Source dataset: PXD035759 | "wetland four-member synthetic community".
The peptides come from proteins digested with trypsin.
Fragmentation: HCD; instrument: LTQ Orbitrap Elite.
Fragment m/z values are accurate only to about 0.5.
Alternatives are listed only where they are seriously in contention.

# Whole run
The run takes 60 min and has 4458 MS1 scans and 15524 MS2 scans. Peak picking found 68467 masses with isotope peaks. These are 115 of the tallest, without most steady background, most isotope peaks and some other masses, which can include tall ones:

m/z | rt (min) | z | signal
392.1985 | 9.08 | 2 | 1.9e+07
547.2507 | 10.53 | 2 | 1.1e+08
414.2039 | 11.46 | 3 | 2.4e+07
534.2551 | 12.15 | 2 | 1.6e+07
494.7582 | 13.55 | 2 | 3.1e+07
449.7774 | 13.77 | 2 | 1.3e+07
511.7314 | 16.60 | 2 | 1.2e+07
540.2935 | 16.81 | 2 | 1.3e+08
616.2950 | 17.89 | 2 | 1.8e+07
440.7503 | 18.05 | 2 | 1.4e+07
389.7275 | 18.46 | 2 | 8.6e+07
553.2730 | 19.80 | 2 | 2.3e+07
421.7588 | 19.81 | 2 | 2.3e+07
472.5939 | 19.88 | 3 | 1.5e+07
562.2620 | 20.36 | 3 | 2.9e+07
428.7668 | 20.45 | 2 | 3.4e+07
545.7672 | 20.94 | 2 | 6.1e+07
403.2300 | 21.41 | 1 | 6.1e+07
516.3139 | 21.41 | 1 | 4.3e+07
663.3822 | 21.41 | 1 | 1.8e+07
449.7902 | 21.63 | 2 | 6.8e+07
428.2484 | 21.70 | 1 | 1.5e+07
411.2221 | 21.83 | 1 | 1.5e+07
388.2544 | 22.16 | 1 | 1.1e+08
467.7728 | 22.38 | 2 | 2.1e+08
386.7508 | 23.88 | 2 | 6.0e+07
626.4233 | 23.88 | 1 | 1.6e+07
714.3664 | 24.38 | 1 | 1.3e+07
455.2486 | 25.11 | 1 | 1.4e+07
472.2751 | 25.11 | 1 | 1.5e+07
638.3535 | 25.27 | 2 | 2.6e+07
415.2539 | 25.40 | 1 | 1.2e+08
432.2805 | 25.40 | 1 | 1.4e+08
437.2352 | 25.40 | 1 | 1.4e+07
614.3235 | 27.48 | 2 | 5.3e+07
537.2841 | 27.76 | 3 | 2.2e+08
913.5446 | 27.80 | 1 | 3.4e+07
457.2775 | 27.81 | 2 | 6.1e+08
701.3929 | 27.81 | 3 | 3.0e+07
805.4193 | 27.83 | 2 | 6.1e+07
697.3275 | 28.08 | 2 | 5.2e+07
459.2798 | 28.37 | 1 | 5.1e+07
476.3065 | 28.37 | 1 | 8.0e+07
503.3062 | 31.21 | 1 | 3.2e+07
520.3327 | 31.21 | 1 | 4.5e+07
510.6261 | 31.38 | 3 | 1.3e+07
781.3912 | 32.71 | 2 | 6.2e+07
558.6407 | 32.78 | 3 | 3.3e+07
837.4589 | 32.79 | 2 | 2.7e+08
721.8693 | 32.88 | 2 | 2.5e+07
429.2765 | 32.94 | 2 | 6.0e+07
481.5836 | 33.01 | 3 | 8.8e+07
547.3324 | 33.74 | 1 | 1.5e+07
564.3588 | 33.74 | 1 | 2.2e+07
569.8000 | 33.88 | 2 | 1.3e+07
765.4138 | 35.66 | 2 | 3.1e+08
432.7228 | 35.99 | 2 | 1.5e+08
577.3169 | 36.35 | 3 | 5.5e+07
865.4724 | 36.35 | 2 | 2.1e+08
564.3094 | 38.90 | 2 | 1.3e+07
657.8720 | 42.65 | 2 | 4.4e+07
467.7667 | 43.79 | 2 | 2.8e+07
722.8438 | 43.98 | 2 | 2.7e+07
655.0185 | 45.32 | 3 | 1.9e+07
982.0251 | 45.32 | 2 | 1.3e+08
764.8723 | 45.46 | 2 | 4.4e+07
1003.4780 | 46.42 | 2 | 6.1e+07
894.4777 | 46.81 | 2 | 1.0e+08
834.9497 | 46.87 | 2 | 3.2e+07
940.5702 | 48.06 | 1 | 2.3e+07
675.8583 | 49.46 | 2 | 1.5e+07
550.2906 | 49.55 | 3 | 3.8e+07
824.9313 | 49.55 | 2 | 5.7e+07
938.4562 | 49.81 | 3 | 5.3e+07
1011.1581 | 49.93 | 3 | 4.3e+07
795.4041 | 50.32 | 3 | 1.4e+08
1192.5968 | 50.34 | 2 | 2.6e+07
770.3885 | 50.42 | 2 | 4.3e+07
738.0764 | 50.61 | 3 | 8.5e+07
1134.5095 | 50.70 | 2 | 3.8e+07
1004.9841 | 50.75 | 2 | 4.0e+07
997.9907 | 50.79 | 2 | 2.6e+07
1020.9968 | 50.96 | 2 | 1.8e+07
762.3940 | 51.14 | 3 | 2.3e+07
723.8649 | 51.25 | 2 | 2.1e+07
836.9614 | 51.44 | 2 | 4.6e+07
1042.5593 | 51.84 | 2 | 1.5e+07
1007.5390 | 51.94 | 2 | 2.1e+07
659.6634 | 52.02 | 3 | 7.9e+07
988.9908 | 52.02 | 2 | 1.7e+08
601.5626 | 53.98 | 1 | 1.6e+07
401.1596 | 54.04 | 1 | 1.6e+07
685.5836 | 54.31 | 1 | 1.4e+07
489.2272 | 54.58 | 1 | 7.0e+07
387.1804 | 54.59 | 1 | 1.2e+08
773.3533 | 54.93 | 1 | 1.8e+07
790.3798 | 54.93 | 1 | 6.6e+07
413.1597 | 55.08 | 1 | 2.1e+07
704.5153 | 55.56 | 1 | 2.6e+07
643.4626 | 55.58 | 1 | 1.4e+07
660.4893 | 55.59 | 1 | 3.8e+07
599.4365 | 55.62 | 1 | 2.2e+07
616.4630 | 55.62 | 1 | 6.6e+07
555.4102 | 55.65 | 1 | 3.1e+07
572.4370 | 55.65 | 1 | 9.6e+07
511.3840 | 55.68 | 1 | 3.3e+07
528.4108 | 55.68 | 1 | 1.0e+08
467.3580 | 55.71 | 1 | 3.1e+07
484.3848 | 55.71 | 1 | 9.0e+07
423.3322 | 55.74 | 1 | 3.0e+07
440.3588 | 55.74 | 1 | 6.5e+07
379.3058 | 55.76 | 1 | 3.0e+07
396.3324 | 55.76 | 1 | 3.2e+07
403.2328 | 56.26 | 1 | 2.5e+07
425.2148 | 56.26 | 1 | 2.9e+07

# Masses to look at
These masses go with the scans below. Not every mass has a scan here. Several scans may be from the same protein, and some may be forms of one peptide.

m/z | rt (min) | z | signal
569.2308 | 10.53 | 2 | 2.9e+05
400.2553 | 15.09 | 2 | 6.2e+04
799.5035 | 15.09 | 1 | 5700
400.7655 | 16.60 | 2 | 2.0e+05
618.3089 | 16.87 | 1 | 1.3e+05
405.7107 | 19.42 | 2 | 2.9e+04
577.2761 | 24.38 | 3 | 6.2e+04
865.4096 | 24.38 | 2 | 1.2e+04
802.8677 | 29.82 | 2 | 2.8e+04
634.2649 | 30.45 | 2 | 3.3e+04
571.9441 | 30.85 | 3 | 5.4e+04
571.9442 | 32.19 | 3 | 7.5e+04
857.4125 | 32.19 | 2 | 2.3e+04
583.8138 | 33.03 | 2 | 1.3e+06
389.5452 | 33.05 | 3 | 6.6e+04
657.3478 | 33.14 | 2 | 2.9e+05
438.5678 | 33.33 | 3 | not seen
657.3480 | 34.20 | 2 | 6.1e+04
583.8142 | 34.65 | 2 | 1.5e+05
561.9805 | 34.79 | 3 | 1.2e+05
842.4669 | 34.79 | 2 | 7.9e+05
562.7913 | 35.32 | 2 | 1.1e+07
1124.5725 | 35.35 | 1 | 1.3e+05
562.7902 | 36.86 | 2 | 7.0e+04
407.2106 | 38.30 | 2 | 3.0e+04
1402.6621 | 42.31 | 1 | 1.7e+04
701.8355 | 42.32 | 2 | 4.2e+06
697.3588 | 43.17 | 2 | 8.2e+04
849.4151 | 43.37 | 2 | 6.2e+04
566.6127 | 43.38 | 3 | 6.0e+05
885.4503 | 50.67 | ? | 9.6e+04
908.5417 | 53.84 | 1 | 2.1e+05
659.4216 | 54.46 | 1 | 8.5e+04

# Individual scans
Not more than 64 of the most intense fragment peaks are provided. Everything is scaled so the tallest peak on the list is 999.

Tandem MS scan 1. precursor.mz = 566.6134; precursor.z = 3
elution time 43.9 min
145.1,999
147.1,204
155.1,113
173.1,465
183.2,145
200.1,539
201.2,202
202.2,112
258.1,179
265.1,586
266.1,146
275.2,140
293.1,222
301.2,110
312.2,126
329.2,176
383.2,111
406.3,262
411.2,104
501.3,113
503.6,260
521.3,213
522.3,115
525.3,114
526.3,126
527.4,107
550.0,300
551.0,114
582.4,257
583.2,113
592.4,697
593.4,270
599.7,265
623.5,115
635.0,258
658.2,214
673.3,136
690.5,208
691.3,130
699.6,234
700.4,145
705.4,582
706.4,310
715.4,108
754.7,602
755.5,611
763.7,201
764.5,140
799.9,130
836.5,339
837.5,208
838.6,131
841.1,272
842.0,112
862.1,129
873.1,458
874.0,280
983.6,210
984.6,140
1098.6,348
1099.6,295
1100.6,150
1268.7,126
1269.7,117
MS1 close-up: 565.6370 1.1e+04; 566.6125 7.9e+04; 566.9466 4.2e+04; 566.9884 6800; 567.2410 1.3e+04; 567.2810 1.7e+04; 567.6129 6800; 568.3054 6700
First choice: TAQEAVDFMIADMKK (almost certain, 99%)
Source protein: Extracellular solute-binding protein family 1 (Ccel_2112, B8I424)
Assignments:
* 147.1 = y1
* 275.2 = y2
* 406.3 = y3
* 521.3 = y4
* 592.4 = y5
* 705.4 = y6
* 836.5 = y7
* 983.6 = y8
* 1098.6 = y9
* 550.0 = y9++
* 1268.7 = y11
* 635.0 = y11++
* 699.6 = y12++
* 763.7 = y13++
* 173.1 = b2
* 301.2 = b3
* 501.3 = b5
* 715.4 = b7
* 690.5 = y12-H2O++
* 155.1 = b2-H2O
* 145.1 = a2
* 593.4 = y5 isotope
* 706.4 = y6 isotope
* 837.5 = y7 isotope
* 984.6 = y8 isotope
* 1099.6 = y9 isotope
* 1269.7 = y11 isotope

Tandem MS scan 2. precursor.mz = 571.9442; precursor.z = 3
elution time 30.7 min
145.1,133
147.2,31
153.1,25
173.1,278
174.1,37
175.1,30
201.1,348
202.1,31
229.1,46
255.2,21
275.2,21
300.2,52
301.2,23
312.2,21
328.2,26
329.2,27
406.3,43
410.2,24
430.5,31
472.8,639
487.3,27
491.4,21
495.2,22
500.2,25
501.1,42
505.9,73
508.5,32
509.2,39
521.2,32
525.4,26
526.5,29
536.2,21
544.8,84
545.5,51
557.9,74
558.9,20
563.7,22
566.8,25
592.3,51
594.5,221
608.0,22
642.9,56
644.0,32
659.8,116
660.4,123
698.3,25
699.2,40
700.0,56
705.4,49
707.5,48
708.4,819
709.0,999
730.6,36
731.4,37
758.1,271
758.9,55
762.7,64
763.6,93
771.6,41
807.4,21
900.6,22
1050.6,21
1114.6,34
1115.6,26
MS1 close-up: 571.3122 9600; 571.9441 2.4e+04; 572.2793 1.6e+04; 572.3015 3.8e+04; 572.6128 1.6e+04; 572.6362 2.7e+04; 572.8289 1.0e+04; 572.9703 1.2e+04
Compared with scan 1, this peptide measures about 15.99 Da heavier. Shared peaks include scan 1's b2, b5, y1, y2, y3, y4, y5 and y6. Shifted by that mass, divided by the ion's charge: scan 1's y9 to 1114.6, y9++ to 557.9, y11++ to 642.9, y12++ to 707.5, y13++ to 771.6.
First choice: TAQEAVDFM[Oxidation]IADMKK (highly likely, 90%)
Source protein: Extracellular solute-binding protein family 1 (Ccel_2112, B8I424)
Assignments:
* 147.2 = y1
* 275.2 = y2
* 406.3 = y3
* 521.2 = y4
* 592.3 = y5
* 705.4 = y6
* 500.2 = y8++
* 1114.6 = y9
* 557.9 = y9++
* 642.9 = y11++
* 707.5 = y12++
* 771.6 = y13++
* 173.1 = b2
* 501.1 = b5
* 145.1 = a2
* 1115.6 = y9 isotope

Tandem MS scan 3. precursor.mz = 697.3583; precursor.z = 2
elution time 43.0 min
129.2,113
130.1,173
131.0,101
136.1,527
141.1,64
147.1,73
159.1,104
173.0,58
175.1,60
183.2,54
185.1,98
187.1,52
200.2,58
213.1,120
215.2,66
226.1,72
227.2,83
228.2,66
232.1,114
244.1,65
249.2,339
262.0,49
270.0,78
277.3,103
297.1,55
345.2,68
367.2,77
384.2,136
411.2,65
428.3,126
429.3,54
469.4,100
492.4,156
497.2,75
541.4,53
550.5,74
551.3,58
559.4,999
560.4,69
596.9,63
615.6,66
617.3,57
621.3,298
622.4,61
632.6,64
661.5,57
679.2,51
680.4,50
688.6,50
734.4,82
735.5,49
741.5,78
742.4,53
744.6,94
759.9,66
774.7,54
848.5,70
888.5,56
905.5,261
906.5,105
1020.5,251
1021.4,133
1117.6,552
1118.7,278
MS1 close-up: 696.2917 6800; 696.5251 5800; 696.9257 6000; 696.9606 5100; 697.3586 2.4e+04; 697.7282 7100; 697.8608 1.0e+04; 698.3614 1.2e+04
First choice: YLPDGNIEFLGR (almost certain, 99%)
Source protein: Amino acid adenylation domain protein (Ccel_0977, B8I979)
Assignments:
* 175.1 = y1
* 232.1 = y2
* 345.2 = y3
* 492.4 = y4
* 621.3 = y5
* 734.4 = y6
* 848.5 = y7
* 905.5 = y8
* 1020.5 = y9
* 1117.6 = y10
* 559.4 = y10++
* 277.3 = b2
* 215.2 = y2-NH3
* 888.5 = y8-NH3
* 249.2 = a2
* 688.6 = precursor-H2O++
* 622.4 = y5 isotope
* 735.5 = y6 isotope
* 906.5 = y8 isotope
* 1021.4 = y9 isotope
* 1118.7 = y10 isotope

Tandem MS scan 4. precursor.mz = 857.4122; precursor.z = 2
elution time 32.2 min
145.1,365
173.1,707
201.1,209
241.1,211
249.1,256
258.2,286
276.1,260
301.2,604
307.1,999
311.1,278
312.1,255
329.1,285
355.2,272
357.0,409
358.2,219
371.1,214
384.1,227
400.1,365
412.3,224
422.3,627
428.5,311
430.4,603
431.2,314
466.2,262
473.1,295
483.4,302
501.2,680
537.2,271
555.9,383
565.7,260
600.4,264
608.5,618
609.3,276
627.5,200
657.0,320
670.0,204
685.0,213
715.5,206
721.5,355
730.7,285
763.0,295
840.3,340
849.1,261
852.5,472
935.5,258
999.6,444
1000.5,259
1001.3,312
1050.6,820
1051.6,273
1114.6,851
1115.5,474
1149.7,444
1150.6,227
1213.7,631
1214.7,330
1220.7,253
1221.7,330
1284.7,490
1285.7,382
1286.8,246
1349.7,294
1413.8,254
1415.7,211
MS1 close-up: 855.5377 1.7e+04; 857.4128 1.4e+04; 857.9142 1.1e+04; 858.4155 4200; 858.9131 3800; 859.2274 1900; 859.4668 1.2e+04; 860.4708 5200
The same neutral mass as scan 2, at another charge. A modification may sit on another residue here, which would move the fragments between the two sites. Shared peaks include that scan's b2, b5 and y9.
First choice: TAQEAVDFMIADM[Oxidation]KK (almost certain, 99%)
Source protein: Extracellular solute-binding protein family 1 (Ccel_2112, B8I424)
Assignments:
* 422.3 = y3
* 537.2 = y4
* 608.5 = y5
* 721.5 = y6
* 852.5 = y7
* 999.6 = y8
* 1114.6 = y9
* 1213.7 = y10
* 1284.7 = y11
* 1413.8 = y12
* 173.1 = b2
* 301.2 = b3
* 430.4 = b4
* 501.2 = b5
* 600.4 = b6
* 715.5 = b7
* 258.2 = y2-NH3
* 412.3 = b4-H2O
* 483.4 = b5-H2O
* 145.1 = a2
* 609.3 = y5 isotope
* 1000.5 = y8 isotope
* 1115.5 = y9 isotope
* 1214.7 = y10 isotope
* 1285.7 = y11 isotope

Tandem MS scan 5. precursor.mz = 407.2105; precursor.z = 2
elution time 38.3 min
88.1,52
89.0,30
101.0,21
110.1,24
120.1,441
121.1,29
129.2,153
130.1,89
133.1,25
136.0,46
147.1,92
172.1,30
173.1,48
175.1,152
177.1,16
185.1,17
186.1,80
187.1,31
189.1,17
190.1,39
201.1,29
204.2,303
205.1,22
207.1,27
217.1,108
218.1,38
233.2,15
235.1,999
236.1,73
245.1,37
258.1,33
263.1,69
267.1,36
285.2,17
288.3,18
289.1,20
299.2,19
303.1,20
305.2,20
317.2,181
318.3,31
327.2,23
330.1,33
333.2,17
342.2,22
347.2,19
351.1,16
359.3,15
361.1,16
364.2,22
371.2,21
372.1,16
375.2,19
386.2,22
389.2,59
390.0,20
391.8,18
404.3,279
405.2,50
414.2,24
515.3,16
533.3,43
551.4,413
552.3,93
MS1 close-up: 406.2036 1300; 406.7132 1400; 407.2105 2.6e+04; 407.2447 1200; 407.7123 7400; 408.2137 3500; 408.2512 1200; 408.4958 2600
First choice: DFFSLGK (almost certain, 99%)
Source protein: Uncharacterized protein (Ccel_2797, B8I7M3)
Assignments:
* 147.1 = y1
* 204.2 = y2
* 317.2 = y3
* 404.3 = y4
* 551.4 = y5
* 263.1 = b2
* 129.2 = y1-H2O
* 186.1 = y2-H2O
* 533.3 = y5-H2O
* 245.1 = b2-H2O
* 88.1 = a1
* 235.1 = a2
* 120.1 = immonium F
* 405.2 = y4 isotope
* 552.3 = y5 isotope

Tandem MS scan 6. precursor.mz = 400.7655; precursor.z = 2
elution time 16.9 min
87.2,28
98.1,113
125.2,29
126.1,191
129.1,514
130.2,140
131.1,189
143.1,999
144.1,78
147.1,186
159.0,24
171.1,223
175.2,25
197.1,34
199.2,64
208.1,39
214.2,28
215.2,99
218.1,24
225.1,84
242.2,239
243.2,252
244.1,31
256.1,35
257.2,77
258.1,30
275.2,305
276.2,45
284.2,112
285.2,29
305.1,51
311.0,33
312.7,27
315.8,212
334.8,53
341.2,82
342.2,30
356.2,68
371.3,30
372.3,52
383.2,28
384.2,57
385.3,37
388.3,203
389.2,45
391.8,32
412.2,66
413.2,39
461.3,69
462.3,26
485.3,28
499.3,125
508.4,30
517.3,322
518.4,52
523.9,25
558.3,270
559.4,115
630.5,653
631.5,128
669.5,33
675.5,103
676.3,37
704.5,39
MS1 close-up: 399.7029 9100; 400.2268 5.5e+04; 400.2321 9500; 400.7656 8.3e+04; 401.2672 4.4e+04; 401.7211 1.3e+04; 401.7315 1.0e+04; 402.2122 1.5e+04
First choice: GLLEIKK (almost certain, 99%)
Source protein: Extracellular solute-binding protein family 1 (Ccel_2112, B8I424)
Assignments:
* 147.1 = y1
* 275.2 = y2
* 388.3 = y3
* 517.3 = y4
* 630.5 = y5
* 315.8 = y5++
* 171.1 = b2
* 284.2 = b3
* 129.1 = y1-H2O
* 257.2 = y2-H2O
* 371.3 = y3-NH3
* 499.3 = y4-H2O
* 508.4 = b5-H2O
* 143.1 = a2
* 256.1 = a3
* 389.2 = y3 isotope
* 518.4 = y4 isotope
* 631.5 = y5 isotope

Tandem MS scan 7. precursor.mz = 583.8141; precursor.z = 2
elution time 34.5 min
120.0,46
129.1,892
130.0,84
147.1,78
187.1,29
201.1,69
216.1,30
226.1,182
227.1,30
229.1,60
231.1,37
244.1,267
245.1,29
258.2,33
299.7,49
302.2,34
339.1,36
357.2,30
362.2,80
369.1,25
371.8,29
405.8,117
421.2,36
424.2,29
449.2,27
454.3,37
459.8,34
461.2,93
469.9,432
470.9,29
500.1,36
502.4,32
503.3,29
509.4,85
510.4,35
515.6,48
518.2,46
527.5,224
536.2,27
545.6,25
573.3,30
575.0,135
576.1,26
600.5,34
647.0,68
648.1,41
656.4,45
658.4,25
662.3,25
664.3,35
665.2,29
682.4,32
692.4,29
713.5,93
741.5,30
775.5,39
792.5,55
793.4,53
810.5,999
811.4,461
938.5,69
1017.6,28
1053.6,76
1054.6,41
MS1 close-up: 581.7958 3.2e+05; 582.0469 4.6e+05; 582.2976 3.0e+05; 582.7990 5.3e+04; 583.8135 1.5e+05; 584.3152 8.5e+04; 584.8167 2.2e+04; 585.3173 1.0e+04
First choice: IDKPGFFSQK (almost certain, 99%)
Source protein: Extracellular solute-binding protein family 1 (Ccel_2112, B8I424)
Assignments:
* 147.1 = y1
* 362.2 = y3
* 509.4 = y4
* 656.4 = y5
* 713.5 = y6
* 810.5 = y7
* 405.8 = y7++
* 938.5 = y8
* 469.9 = y8++
* 1053.6 = y9
* 527.5 = y9++
* 229.1 = b2
* 357.2 = b3
* 454.3 = b4
* 658.4 = b6
* 129.1 = y1-H2O
* 258.2 = y2-NH3
* 792.5 = y7-H2O
* 201.1 = a2
* 575.0 = precursor-H2O++
* 510.4 = y4 isotope
* 811.4 = y7 isotope
* 1054.6 = y9 isotope

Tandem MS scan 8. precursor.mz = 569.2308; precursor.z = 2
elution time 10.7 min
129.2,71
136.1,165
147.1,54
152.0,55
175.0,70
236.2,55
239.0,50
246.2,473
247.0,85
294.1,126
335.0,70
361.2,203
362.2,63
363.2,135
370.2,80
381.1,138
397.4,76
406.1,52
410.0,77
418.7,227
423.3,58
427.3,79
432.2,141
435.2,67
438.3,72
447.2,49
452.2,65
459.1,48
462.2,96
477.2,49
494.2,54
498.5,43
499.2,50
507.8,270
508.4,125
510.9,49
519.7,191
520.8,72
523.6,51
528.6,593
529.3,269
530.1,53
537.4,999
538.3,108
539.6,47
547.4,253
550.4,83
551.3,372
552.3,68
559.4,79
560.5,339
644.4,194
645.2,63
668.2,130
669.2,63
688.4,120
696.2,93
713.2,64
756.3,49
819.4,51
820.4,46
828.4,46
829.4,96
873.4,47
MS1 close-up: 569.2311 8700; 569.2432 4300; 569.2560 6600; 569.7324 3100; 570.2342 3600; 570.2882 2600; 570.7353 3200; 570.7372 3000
First choice: no confident match

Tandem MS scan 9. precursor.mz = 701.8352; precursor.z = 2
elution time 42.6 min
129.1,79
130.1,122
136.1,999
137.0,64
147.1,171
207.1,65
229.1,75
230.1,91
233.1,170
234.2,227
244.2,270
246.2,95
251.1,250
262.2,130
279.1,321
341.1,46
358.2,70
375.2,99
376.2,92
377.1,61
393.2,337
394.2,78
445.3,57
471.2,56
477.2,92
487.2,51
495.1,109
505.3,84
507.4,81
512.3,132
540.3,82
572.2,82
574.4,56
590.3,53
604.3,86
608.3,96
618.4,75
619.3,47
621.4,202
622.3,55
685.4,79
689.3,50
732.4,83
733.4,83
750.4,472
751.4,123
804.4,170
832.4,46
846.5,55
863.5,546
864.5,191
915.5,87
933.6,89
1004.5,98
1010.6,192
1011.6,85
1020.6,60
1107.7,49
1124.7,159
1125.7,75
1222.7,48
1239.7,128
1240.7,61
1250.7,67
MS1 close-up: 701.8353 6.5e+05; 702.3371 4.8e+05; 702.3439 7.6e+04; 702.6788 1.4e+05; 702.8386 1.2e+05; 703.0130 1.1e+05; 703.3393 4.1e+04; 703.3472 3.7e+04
First choice: YDNFLENNFVK (almost certain, 99%)
Source protein: Extracellular solute-binding protein family 1 (Ccel_2112, B8I424)
Assignments:
* 147.1 = y1
* 246.2 = y2
* 507.4 = y4
* 621.4 = y5
* 750.4 = y6
* 863.5 = y7
* 1010.6 = y8
* 1124.7 = y9
* 1239.7 = y10
* 279.1 = b2
* 393.2 = b3
* 540.3 = b4
* 129.1 = y1-H2O
* 130.1 = y1-NH3
* 229.1 = y2-NH3
* 604.3 = y5-NH3
* 732.4 = y6-H2O
* 733.4 = y6-NH3
* 846.5 = y7-NH3
* 1107.7 = y9-NH3
* 1222.7 = y10-NH3
* 251.1 = a2
* 512.3 = a4
* 375.2 = b3-H2O or y3-H2O
* 394.2 = b3 isotope
* 622.3 = y5 isotope
* 751.4 = y6 isotope
* 864.5 = y7 isotope
* 1011.6 = y8 isotope
* 1125.7 = y9 isotope
* 1240.7 = y10 isotope

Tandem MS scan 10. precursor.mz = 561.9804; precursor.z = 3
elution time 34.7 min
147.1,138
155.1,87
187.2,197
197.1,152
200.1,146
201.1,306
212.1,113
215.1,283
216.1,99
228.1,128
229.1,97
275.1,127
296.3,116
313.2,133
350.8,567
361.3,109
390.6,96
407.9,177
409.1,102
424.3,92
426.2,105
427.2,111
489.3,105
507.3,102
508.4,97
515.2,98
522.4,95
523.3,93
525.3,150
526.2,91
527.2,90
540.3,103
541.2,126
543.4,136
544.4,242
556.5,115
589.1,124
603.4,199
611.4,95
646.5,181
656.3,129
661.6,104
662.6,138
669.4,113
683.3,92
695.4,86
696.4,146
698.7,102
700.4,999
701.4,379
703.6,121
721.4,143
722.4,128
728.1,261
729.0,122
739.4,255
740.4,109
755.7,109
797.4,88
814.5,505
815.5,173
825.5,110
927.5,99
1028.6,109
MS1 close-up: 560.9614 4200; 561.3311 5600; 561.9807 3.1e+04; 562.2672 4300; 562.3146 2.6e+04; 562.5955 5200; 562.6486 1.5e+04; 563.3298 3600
First choice: ELAQTLTINPNTIQK (almost certain, 99%)
Source protein: Transcriptional regulator, GntR family (Ccel_2604, B8I6U0)
Assignments:
* 147.1 = y1
* 275.1 = y2
* 489.3 = y4
* 603.4 = y5
* 700.4 = y6
* 350.8 = y6++
* 814.5 = y7
* 407.9 = y7++
* 927.5 = y8
* 1028.6 = y9
* 721.4 = y13++
* 543.4 = b5
* 424.3 = b4-H2O
* 525.3 = b5-H2O
* 739.4 = b7-H2O
* 215.1 = a2
* 701.4 = y6 isotope
* 740.4 = b7-H2O isotope
* 815.5 = y7 isotope

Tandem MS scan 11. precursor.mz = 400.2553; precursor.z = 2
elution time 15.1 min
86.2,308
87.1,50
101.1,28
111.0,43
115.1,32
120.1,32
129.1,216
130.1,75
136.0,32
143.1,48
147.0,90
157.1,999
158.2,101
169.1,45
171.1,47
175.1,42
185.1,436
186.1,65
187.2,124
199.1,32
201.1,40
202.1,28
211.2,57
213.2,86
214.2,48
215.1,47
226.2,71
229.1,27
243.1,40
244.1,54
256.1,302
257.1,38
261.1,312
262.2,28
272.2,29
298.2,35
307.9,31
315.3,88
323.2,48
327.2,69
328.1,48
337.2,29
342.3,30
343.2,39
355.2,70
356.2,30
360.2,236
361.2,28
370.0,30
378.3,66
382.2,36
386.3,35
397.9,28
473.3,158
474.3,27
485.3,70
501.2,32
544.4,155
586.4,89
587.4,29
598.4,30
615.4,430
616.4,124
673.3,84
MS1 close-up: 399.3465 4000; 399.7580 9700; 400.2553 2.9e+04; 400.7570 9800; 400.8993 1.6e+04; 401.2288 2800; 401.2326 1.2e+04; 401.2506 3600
First choice: AIAAIVNK (almost certain, 99%)
Source protein: 2-amino-3,7-dideoxy-D-threo-hept-6-ulosonate synthase (aroA', F4BV07, Methanothrix soehngenii)
Assignments:
* 147.0 = y1
* 261.1 = y2
* 360.2 = y3
* 473.3 = y4
* 544.4 = y5
* 615.4 = y6
* 185.1 = b2
* 256.1 = b3
* 327.2 = b4
* 129.1 = y1-H2O
* 243.1 = y2-H2O
* 244.1 = y2-NH3
* 343.2 = y3-NH3
* 157.1 = a2
* 86.2 = immonium L/I
* 361.2 = y3 isotope
* 474.3 = y4 isotope
* 616.4 = y6 isotope

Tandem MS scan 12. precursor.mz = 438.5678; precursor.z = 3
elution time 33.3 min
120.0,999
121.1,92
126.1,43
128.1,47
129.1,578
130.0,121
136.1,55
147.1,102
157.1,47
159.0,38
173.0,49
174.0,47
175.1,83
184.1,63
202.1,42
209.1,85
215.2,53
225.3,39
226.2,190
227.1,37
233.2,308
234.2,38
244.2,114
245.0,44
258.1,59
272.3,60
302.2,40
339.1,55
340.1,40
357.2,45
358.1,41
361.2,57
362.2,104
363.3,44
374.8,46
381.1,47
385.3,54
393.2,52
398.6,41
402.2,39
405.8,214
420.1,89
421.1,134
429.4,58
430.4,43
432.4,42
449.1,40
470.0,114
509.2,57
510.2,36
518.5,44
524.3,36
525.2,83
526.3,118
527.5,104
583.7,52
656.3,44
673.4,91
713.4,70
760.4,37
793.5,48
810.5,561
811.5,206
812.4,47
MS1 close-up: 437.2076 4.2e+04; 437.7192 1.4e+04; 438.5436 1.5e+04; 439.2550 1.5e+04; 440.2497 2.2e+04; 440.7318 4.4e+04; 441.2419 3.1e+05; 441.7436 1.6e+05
Relative to scan 7, the neutral mass is about 147.07 Da heavier. Shared peaks include that scan's y1, y3, y4, y5, y6, y7, y7++ and y8++.
First choice: FIDKPGFFSQK (almost certain, 99%)
Source protein: Extracellular solute-binding protein family 1 (Ccel_2112, B8I424)
Assignments:
* 147.1 = y1
* 362.2 = y3
* 509.2 = y4
* 656.3 = y5
* 713.4 = y6
* 357.2 = y6++
* 810.5 = y7
* 405.8 = y7++
* 470.0 = y8++
* 129.1 = y1-H2O
* 233.2 = a2
* 120.0 = immonium F
* 811.5 = y7 isotope

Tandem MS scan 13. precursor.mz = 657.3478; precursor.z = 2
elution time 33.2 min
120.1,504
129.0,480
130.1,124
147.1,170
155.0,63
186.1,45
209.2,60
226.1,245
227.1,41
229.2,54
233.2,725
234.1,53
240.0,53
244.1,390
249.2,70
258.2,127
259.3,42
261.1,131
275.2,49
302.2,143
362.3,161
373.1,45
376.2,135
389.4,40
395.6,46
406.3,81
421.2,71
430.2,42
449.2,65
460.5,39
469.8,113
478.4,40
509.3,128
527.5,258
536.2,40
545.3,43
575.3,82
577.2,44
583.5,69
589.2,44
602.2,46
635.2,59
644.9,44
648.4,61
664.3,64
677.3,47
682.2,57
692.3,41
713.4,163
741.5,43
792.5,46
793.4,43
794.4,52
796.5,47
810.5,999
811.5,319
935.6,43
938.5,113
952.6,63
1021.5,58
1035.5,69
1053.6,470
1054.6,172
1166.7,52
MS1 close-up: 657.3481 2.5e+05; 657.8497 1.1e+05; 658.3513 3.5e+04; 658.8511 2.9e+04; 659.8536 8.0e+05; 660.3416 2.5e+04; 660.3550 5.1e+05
Same neutral mass as scan 12, in a different charge state and at about the same time. The peaks in common include that scan's y1, y3, y4, y6, y7 and y8++.
First choice: FIDKPGFFSQK (almost certain, 99%)
Source protein: Extracellular solute-binding protein family 1 (Ccel_2112, B8I424)
Assignments:
* 147.1 = y1
* 275.2 = y2
* 362.3 = y3
* 509.3 = y4
* 713.4 = y6
* 810.5 = y7
* 938.5 = y8
* 469.8 = y8++
* 1053.6 = y9
* 527.5 = y9++
* 1166.7 = y10
* 261.1 = b2
* 376.2 = b3
* 952.6 = b8
* 258.2 = y2-NH3
* 792.5 = y7-H2O
* 1035.5 = y9-H2O
* 583.5 = b5-H2O
* 935.6 = b8-NH3
* 1021.5 = b9-H2O
* 233.2 = a2
* 648.4 = precursor-H2O++
* 811.5 = y7 isotope
* 1054.6 = y9 isotope

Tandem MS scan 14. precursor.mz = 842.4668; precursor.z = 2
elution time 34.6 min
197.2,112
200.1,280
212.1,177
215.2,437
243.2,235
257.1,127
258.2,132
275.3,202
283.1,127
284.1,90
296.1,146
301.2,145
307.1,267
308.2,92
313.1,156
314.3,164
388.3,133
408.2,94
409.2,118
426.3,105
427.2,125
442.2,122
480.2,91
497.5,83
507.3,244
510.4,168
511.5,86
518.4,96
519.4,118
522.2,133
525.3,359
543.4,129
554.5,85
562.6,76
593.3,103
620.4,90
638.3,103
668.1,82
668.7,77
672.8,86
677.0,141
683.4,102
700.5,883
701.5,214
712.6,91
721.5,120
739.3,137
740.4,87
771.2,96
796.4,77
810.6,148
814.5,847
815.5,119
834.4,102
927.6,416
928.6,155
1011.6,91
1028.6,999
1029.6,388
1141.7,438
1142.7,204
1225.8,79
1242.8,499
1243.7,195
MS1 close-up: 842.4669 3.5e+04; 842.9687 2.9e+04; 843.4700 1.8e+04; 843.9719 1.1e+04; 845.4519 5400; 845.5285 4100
Same neutral mass as scan 10, at another charge and at about the same time. Shared peaks include scan 10's b5, y2, y6, y7, y8, y9 and y13++.
First choice: ELAQTLTINPNTIQK (almost certain, 99%)
Source protein: Transcriptional regulator, GntR family (Ccel_2604, B8I6U0)
Assignments:
* 275.3 = y2
* 388.3 = y3
* 700.5 = y6
* 814.5 = y7
* 927.6 = y8
* 1028.6 = y9
* 1141.7 = y10
* 1242.8 = y11
* 721.5 = y13++
* 243.2 = b2
* 314.3 = b3
* 442.2 = b4
* 543.4 = b5
* 257.1 = y2-H2O
* 258.2 = y2-NH3
* 796.4 = y7-H2O
* 562.6 = y10-H2O++
* 1225.8 = y11-NH3
* 525.3 = b5-H2O
* 638.3 = b6-H2O
* 215.2 = a2
* 701.5 = y6 isotope
* 815.5 = y7 isotope
* 928.6 = y8 isotope
* 1029.6 = y9 isotope
* 1142.7 = y10 isotope
* 1243.7 = y11 isotope

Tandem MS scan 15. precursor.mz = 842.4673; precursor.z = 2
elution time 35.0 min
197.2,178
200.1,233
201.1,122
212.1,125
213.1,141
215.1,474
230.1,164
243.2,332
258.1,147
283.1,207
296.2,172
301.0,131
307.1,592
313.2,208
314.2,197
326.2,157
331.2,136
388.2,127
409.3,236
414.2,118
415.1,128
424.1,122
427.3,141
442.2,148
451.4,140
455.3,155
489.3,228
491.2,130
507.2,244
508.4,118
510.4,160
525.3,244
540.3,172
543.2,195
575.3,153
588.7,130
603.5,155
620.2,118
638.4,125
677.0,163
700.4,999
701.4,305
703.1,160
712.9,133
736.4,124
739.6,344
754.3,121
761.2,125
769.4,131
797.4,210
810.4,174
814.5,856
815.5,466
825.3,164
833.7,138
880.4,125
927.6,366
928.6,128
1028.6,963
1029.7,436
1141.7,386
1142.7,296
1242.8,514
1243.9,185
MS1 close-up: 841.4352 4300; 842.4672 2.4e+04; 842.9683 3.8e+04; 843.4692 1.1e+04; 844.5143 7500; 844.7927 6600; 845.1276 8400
The same neutral mass as scan 10, in a different charge state and at about the same time. Recurring here: scan 10's y4, y5, y6, y7, y8 and y9.
First choice: ELAQTLTINPNTIQK (almost certain, 99%)
Source protein: Transcriptional regulator, GntR family (Ccel_2604, B8I6U0)
Assignments:
* 388.2 = y3
* 489.3 = y4
* 603.5 = y5
* 700.4 = y6
* 814.5 = y7
* 927.6 = y8
* 1028.6 = y9
* 1141.7 = y10
* 1242.8 = y11
* 243.2 = b2
* 442.2 = b4
* 296.2 = b3-H2O
* 525.3 = b5-H2O
* 638.4 = b6-H2O
* 215.1 = a2
* 833.7 = precursor-H2O++
* 701.4 = y6 isotope
* 815.5 = y7 isotope
* 928.6 = y8 isotope
* 1029.7 = y9 isotope
* 1142.7 = y10 isotope
* 1243.9 = y11 isotope

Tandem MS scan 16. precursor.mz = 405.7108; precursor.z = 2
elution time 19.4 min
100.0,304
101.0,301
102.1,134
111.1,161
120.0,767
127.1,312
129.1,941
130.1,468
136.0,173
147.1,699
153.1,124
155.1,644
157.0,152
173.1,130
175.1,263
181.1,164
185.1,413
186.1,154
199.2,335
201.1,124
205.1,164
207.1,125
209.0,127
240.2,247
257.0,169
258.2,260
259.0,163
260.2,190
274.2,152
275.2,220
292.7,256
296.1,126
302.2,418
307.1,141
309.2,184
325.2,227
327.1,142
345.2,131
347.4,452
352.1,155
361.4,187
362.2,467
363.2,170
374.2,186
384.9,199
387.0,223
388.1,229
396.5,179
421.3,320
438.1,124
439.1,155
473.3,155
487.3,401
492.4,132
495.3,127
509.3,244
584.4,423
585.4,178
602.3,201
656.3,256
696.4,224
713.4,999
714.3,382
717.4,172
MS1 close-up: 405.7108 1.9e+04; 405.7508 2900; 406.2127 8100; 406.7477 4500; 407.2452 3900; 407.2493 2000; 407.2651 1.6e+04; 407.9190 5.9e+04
Against scan 7, the neutral mass is about 356.21 Da lighter. Recurring here: that scan's y1, y3, y4, y5 and y6. Shifted by that mass: scan 7's b6 to 302.2 (b3 here).
First choice: PGFFSQK (almost certain, 99%)
Source protein: Extracellular solute-binding protein family 1 (Ccel_2112, B8I424)
Assignments:
* 147.1 = y1
* 275.2 = y2
* 362.2 = y3
* 509.3 = y4
* 656.3 = y5
* 713.4 = y6
* 155.1 = b2
* 302.2 = b3
* 129.1 = y1-H2O
* 345.2 = y3-NH3
* 696.4 = y6-NH3
* 127.1 = a2
* 274.2 = a3
* 120.0 = immonium F
* 714.3 = y6 isotope

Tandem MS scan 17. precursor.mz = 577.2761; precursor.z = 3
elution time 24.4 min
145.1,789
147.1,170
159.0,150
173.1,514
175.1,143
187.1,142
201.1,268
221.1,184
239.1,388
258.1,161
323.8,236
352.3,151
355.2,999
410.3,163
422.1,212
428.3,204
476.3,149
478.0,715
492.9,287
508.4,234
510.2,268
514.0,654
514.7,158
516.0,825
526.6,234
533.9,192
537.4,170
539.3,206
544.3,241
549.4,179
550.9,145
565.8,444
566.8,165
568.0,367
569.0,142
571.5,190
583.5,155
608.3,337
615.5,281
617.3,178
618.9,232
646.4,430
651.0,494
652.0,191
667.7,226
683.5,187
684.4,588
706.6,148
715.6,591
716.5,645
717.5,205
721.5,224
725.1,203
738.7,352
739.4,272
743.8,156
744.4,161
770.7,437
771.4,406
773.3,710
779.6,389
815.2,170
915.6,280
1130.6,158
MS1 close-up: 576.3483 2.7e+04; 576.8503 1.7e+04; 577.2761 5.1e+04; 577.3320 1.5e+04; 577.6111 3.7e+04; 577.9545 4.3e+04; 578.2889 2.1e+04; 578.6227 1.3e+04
Compared with scan 2, the neutral mass is about 16.00 Da heavier. Shared peaks include scan 2's b2 and y1. Moved by the same mass, divided by the ion's charge: scan 2's y3 to 422.1, y4 to 537.4, y5 to 608.3, y6 to 721.5, y8++ to 508.4.
First choice: TAQEAVDFM[Oxidation]IADM[Oxidation]KK (almost certain, 99%)
Source protein: Extracellular solute-binding protein family 1 (Ccel_2112, B8I424)
Assignments:
* 147.1 = y1
* 422.1 = y3
* 537.4 = y4
* 608.3 = y5
* 721.5 = y6
* 508.4 = y8++
* 1130.6 = y9
* 565.8 = y9++
* 615.5 = y10++
* 651.0 = y11++
* 715.6 = y12++
* 779.6 = y13++
* 815.2 = y14++
* 173.1 = b2
* 258.1 = y2-NH3
* 145.1 = a2
* 571.5 = precursor-H2O+++

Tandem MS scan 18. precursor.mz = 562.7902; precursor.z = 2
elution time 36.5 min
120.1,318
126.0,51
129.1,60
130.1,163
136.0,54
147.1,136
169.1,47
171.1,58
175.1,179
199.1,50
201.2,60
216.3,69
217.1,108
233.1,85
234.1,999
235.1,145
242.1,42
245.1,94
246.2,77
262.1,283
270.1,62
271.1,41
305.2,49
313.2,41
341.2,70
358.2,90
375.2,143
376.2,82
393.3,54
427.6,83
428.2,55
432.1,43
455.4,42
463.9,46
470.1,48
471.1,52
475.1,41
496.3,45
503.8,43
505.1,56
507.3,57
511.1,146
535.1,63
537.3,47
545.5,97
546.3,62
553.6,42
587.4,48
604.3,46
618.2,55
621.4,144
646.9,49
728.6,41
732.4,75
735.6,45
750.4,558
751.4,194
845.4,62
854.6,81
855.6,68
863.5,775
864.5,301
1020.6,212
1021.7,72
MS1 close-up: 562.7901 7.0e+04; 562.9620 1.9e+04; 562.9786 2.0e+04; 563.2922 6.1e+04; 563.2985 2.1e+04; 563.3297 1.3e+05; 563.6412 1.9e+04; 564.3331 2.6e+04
Compared with scan 9, this peptide measures about 278.09 Da lighter. Shared peaks include scan 9's y1, y2, y4, y5, y6 and y7. Shifted by that mass: scan 9's b4 to 262.1 (b2 here).
First choice: NFLENNFVK (almost certain, 99%)
Source protein: Extracellular solute-binding protein family 1 (Ccel_2112, B8I424)
Assignments:
* 147.1 = y1
* 246.2 = y2
* 393.3 = y3
* 507.3 = y4
* 621.4 = y5
* 750.4 = y6
* 863.5 = y7
* 262.1 = b2
* 375.2 = b3
* 618.2 = b5
* 129.1 = y1-H2O
* 130.1 = y1-NH3
* 604.3 = y5-NH3
* 845.4 = y7-H2O
* 245.1 = b2-NH3
* 358.2 = b3-NH3
* 234.1 = a2
* 120.1 = immonium F
* 751.4 = y6 isotope
* 864.5 = y7 isotope

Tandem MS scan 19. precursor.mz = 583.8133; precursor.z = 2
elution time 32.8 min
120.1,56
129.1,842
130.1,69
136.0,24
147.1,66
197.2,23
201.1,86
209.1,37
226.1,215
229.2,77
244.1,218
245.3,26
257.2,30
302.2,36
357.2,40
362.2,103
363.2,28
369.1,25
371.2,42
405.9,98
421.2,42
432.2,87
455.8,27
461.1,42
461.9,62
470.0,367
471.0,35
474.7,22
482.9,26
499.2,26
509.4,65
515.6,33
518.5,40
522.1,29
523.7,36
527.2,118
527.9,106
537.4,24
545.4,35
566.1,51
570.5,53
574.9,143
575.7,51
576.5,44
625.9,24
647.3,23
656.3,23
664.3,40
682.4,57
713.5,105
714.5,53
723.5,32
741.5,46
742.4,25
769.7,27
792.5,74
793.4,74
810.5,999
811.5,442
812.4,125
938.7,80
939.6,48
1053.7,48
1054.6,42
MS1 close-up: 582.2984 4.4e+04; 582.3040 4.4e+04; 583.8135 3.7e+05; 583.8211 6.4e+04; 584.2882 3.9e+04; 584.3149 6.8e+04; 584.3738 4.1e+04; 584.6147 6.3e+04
Same precursor as scan 7, but 2 min earlier. The peaks in common include that scan's y5, y6, y7, y7++, y8, y8++, y9 and y9++.
First choice: IDKPGFFSQK (almost certain, 99%)
Source protein: Extracellular solute-binding protein family 1 (Ccel_2112, B8I424)
Assignments:
* 147.1 = y1
* 362.2 = y3
* 509.4 = y4
* 656.3 = y5
* 713.5 = y6
* 810.5 = y7
* 405.9 = y7++
* 938.7 = y8
* 470.0 = y8++
* 1053.7 = y9
* 527.2 = y9++
* 229.2 = b2
* 129.1 = y1-H2O
* 257.2 = y2-H2O
* 792.5 = y7-H2O
* 793.4 = y7-NH3
* 201.1 = a2
* 574.9 = precursor-H2O++
* 120.1 = immonium F
* 363.2 = y3 isotope
* 714.5 = y6 isotope
* 811.5 = y7 isotope
* 939.6 = y8 isotope

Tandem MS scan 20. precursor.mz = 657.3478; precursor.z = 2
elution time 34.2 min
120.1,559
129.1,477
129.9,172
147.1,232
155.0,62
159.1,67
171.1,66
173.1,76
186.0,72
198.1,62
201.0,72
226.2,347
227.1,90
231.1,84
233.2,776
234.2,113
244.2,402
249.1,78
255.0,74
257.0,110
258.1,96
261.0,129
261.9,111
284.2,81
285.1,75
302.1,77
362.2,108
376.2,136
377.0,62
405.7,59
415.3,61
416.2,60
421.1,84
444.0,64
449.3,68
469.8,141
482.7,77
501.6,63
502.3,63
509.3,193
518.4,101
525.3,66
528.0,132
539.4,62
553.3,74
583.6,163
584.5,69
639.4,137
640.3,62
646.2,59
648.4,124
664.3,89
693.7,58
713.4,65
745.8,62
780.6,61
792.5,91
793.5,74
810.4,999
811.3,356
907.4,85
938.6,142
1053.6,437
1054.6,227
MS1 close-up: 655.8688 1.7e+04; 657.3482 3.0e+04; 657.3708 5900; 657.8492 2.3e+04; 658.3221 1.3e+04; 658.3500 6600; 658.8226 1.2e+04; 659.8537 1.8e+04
Same precursor as scan 13. The peaks in common include scan 13's y1, y3, y4, y6, y7, y8, y8++ and y9.
First choice: FIDKPGFFSQK (almost certain, 99%)
Source protein: Extracellular solute-binding protein family 1 (Ccel_2112, B8I424)
Assignments:
* 147.1 = y1
* 362.2 = y3
* 509.3 = y4
* 713.4 = y6
* 810.4 = y7
* 405.7 = y7++
* 938.6 = y8
* 469.8 = y8++
* 1053.6 = y9
* 261.0 = b2
* 376.2 = b3
* 129.1 = y1-H2O
* 639.4 = y5-NH3
* 792.5 = y7-H2O
* 518.4 = y9-H2O++
* 233.2 = a2
* 648.4 = precursor-H2O++
* 811.3 = y7 isotope
* 1054.6 = y9 isotope

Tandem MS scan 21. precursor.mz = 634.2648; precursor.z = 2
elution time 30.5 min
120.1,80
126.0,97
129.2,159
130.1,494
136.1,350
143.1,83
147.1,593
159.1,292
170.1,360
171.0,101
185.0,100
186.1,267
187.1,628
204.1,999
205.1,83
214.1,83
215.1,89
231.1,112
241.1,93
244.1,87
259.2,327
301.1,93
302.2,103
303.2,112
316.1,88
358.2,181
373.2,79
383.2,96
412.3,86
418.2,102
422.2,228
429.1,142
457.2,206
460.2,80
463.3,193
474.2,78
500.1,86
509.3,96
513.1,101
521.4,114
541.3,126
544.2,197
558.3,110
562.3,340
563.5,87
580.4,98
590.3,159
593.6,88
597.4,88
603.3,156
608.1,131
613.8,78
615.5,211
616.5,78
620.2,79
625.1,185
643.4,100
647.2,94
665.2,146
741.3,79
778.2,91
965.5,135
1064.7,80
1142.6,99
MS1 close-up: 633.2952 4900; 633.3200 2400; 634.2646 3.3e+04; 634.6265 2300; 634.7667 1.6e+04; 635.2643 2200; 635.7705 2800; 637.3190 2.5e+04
First choice: EEYWGGQDVGQ (almost certain, 99%)
Source protein: Extracellular solute-binding protein family 1 (Ccel_2112, B8I424)
Assignments:
* 147.1 = y1
* 204.1 = y2
* 303.2 = y3
* 418.2 = y4
* 603.3 = y6
* 259.2 = b2
* 422.2 = b3
* 608.1 = b4
* 665.2 = b5
* 965.5 = b8
* 129.2 = y1-H2O
* 130.1 = y1-NH3
* 186.1 = y2-H2O
* 187.1 = y2-NH3
* 241.1 = b2-H2O
* 590.3 = b4-H2O
* 647.2 = b5-H2O
* 231.1 = a2
* 136.1 = immonium Y
* 159.1 = immonium W

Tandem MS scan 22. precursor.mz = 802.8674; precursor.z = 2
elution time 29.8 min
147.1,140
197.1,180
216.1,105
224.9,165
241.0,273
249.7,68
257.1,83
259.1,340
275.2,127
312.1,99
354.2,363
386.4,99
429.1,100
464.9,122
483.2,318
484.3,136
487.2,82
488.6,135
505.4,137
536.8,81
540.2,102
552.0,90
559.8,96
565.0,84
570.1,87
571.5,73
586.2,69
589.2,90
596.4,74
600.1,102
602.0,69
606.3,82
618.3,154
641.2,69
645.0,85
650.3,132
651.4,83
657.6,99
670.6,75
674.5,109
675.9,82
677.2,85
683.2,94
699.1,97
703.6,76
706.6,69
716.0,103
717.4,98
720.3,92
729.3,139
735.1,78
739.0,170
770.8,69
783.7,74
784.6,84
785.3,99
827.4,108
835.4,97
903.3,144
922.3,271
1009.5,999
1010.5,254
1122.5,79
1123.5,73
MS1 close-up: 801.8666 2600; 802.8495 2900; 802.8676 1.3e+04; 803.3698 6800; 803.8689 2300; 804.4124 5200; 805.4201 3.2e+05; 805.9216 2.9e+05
First choice: [Gln->pyro-Glu]-QLEEISSDNTTEQK (almost certain, 99%)
Source protein: Amino acid adenylation domain protein (Ccel_0977, B8I979)
Assignments:
* 147.1 = y1
* 275.2 = y2
* 606.3 = y5
* 720.3 = y6
* 835.4 = y7
* 922.3 = y8
* 1009.5 = y9
* 1122.5 = y10
* 354.2 = b3
* 483.2 = b4
* 596.4 = b5
* 683.2 = b6
* 257.1 = y2-H2O
* 487.2 = y4-H2O
* 197.1 = a2
* 505.4 = y4 or y9++
* 484.3 = b4 isotope
* 1010.5 = y9 isotope

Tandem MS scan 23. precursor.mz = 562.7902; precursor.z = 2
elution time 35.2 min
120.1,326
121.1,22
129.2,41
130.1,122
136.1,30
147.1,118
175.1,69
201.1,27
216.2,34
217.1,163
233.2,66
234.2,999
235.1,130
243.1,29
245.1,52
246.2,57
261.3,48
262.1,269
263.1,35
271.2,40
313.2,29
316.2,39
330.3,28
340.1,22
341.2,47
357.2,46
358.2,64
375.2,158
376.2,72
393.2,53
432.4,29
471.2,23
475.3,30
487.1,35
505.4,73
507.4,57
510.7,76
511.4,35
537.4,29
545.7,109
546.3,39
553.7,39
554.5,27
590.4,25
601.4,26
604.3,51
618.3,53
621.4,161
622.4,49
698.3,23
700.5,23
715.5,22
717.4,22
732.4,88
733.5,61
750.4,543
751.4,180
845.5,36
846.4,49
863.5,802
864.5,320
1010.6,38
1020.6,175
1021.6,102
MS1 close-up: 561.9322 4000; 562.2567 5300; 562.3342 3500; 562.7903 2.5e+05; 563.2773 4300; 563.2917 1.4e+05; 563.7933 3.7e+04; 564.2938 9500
The same precursor as scan 18. Recurring here: that scan's b5, y1, y2, y3, y4, y5, y6 and y7.
First choice: NFLENNFVK (almost certain, 99%)
Source protein: Extracellular solute-binding protein family 1 (Ccel_2112, B8I424)
Assignments:
* 147.1 = y1
* 246.2 = y2
* 393.2 = y3
* 507.4 = y4
* 621.4 = y5
* 750.4 = y6
* 863.5 = y7
* 1010.6 = y8
* 262.1 = b2
* 375.2 = b3
* 618.3 = b5
* 129.2 = y1-H2O
* 130.1 = y1-NH3
* 604.3 = y5-NH3
* 845.5 = y7-H2O
* 846.4 = y7-NH3
* 245.1 = b2-NH3
* 357.2 = b3-H2O
* 358.2 = b3-NH3
* 601.4 = b5-NH3
* 234.2 = a2
* 590.4 = a5
* 732.4 = b6 or y6-H2O
* 120.1 = immonium F
* 622.4 = y5 isotope
* 751.4 = y6 isotope
* 864.5 = y7 isotope

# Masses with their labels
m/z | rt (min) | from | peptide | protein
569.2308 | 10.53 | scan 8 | unlabelled | -
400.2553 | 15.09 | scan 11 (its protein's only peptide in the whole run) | AIAAIVNK | aroA' (rests on one peptide)
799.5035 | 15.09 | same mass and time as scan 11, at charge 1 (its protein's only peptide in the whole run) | AIAAIVNK | aroA' (rests on one peptide)
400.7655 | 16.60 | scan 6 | GLLEIKK | Extracellular solute-binding protein family 1 (B8I424)
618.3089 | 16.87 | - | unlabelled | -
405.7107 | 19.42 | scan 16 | PGFFSQK | Extracellular solute-binding protein family 1 (B8I424)
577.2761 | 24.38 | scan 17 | TAQEAVDFM[Oxidation]IADM[Oxidation]KK | Extracellular solute-binding protein family 1 (B8I424)
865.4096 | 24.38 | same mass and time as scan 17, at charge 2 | TAQEAVDFM[Oxidation]IADM[Oxidation]KK | Extracellular solute-binding protein family 1 (B8I424)
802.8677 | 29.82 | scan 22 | [Gln->pyro-Glu]-QLEEISSDNTTEQK | Amino acid adenylation domain protein (B8I979)
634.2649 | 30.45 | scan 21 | EEYWGGQDVGQ | Extracellular solute-binding protein family 1 (B8I424)
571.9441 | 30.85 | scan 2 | TAQEAVDFM[Oxidation]IADMKK | Extracellular solute-binding protein family 1 (B8I424)
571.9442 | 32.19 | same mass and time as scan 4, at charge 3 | TAQEAVDFMIADM[Oxidation]KK | Extracellular solute-binding protein family 1 (B8I424)
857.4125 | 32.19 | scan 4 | TAQEAVDFMIADM[Oxidation]KK | Extracellular solute-binding protein family 1 (B8I424)
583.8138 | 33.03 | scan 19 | IDKPGFFSQK | Extracellular solute-binding protein family 1 (B8I424)
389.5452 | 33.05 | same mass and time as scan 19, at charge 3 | IDKPGFFSQK | Extracellular solute-binding protein family 1 (B8I424)
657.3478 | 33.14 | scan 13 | FIDKPGFFSQK | Extracellular solute-binding protein family 1 (B8I424)
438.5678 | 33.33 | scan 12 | FIDKPGFFSQK | Extracellular solute-binding protein family 1 (B8I424)
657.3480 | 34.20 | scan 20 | FIDKPGFFSQK | Extracellular solute-binding protein family 1 (B8I424)
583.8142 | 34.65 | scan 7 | IDKPGFFSQK | Extracellular solute-binding protein family 1 (B8I424)
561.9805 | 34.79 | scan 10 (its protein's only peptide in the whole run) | ELAQTLTINPNTIQK | Transcriptional regulator, GntR family (B8I6U0) (rests on one peptide)
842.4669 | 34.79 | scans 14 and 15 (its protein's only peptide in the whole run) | ELAQTLTINPNTIQK | Transcriptional regulator, GntR family (B8I6U0) (rests on one peptide)
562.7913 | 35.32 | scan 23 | NFLENNFVK | Extracellular solute-binding protein family 1 (B8I424)
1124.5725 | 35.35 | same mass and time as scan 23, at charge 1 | NFLENNFVK | Extracellular solute-binding protein family 1 (B8I424)
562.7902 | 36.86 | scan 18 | NFLENNFVK | Extracellular solute-binding protein family 1 (B8I424)
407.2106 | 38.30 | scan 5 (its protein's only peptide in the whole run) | DFFSLGK | Uncharacterized protein (B8I7M3) (rests on one peptide)
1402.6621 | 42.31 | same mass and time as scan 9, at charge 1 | YDNFLENNFVK | Extracellular solute-binding protein family 1 (B8I424)
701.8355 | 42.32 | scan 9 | YDNFLENNFVK | Extracellular solute-binding protein family 1 (B8I424)
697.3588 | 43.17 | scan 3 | YLPDGNIEFLGR | Amino acid adenylation domain protein (B8I979)
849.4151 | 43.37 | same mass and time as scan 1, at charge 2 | TAQEAVDFMIADMKK | Extracellular solute-binding protein family 1 (B8I424)
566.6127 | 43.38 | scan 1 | TAQEAVDFMIADMKK | Extracellular solute-binding protein family 1 (B8I424)
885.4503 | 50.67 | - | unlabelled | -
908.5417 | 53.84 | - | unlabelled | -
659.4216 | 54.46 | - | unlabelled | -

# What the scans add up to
- Scans 1, 2, 4, 6, 7, 9, 12, 13, 16, 17, 18, 19, 20, 21 and 23: 8 peptides of Extracellular solute-binding protein family 1 (Ccel_2112, B8I424). These scans cover residues 371-392, 409-426 and 429-443 of its 449 residues.
- Scans 3 and 22: 2 peptides of Amino acid adenylation domain protein (Ccel_0977, B8I979). These scans cover residues 2825-2838 and 3229-3240 of its 3739 residues.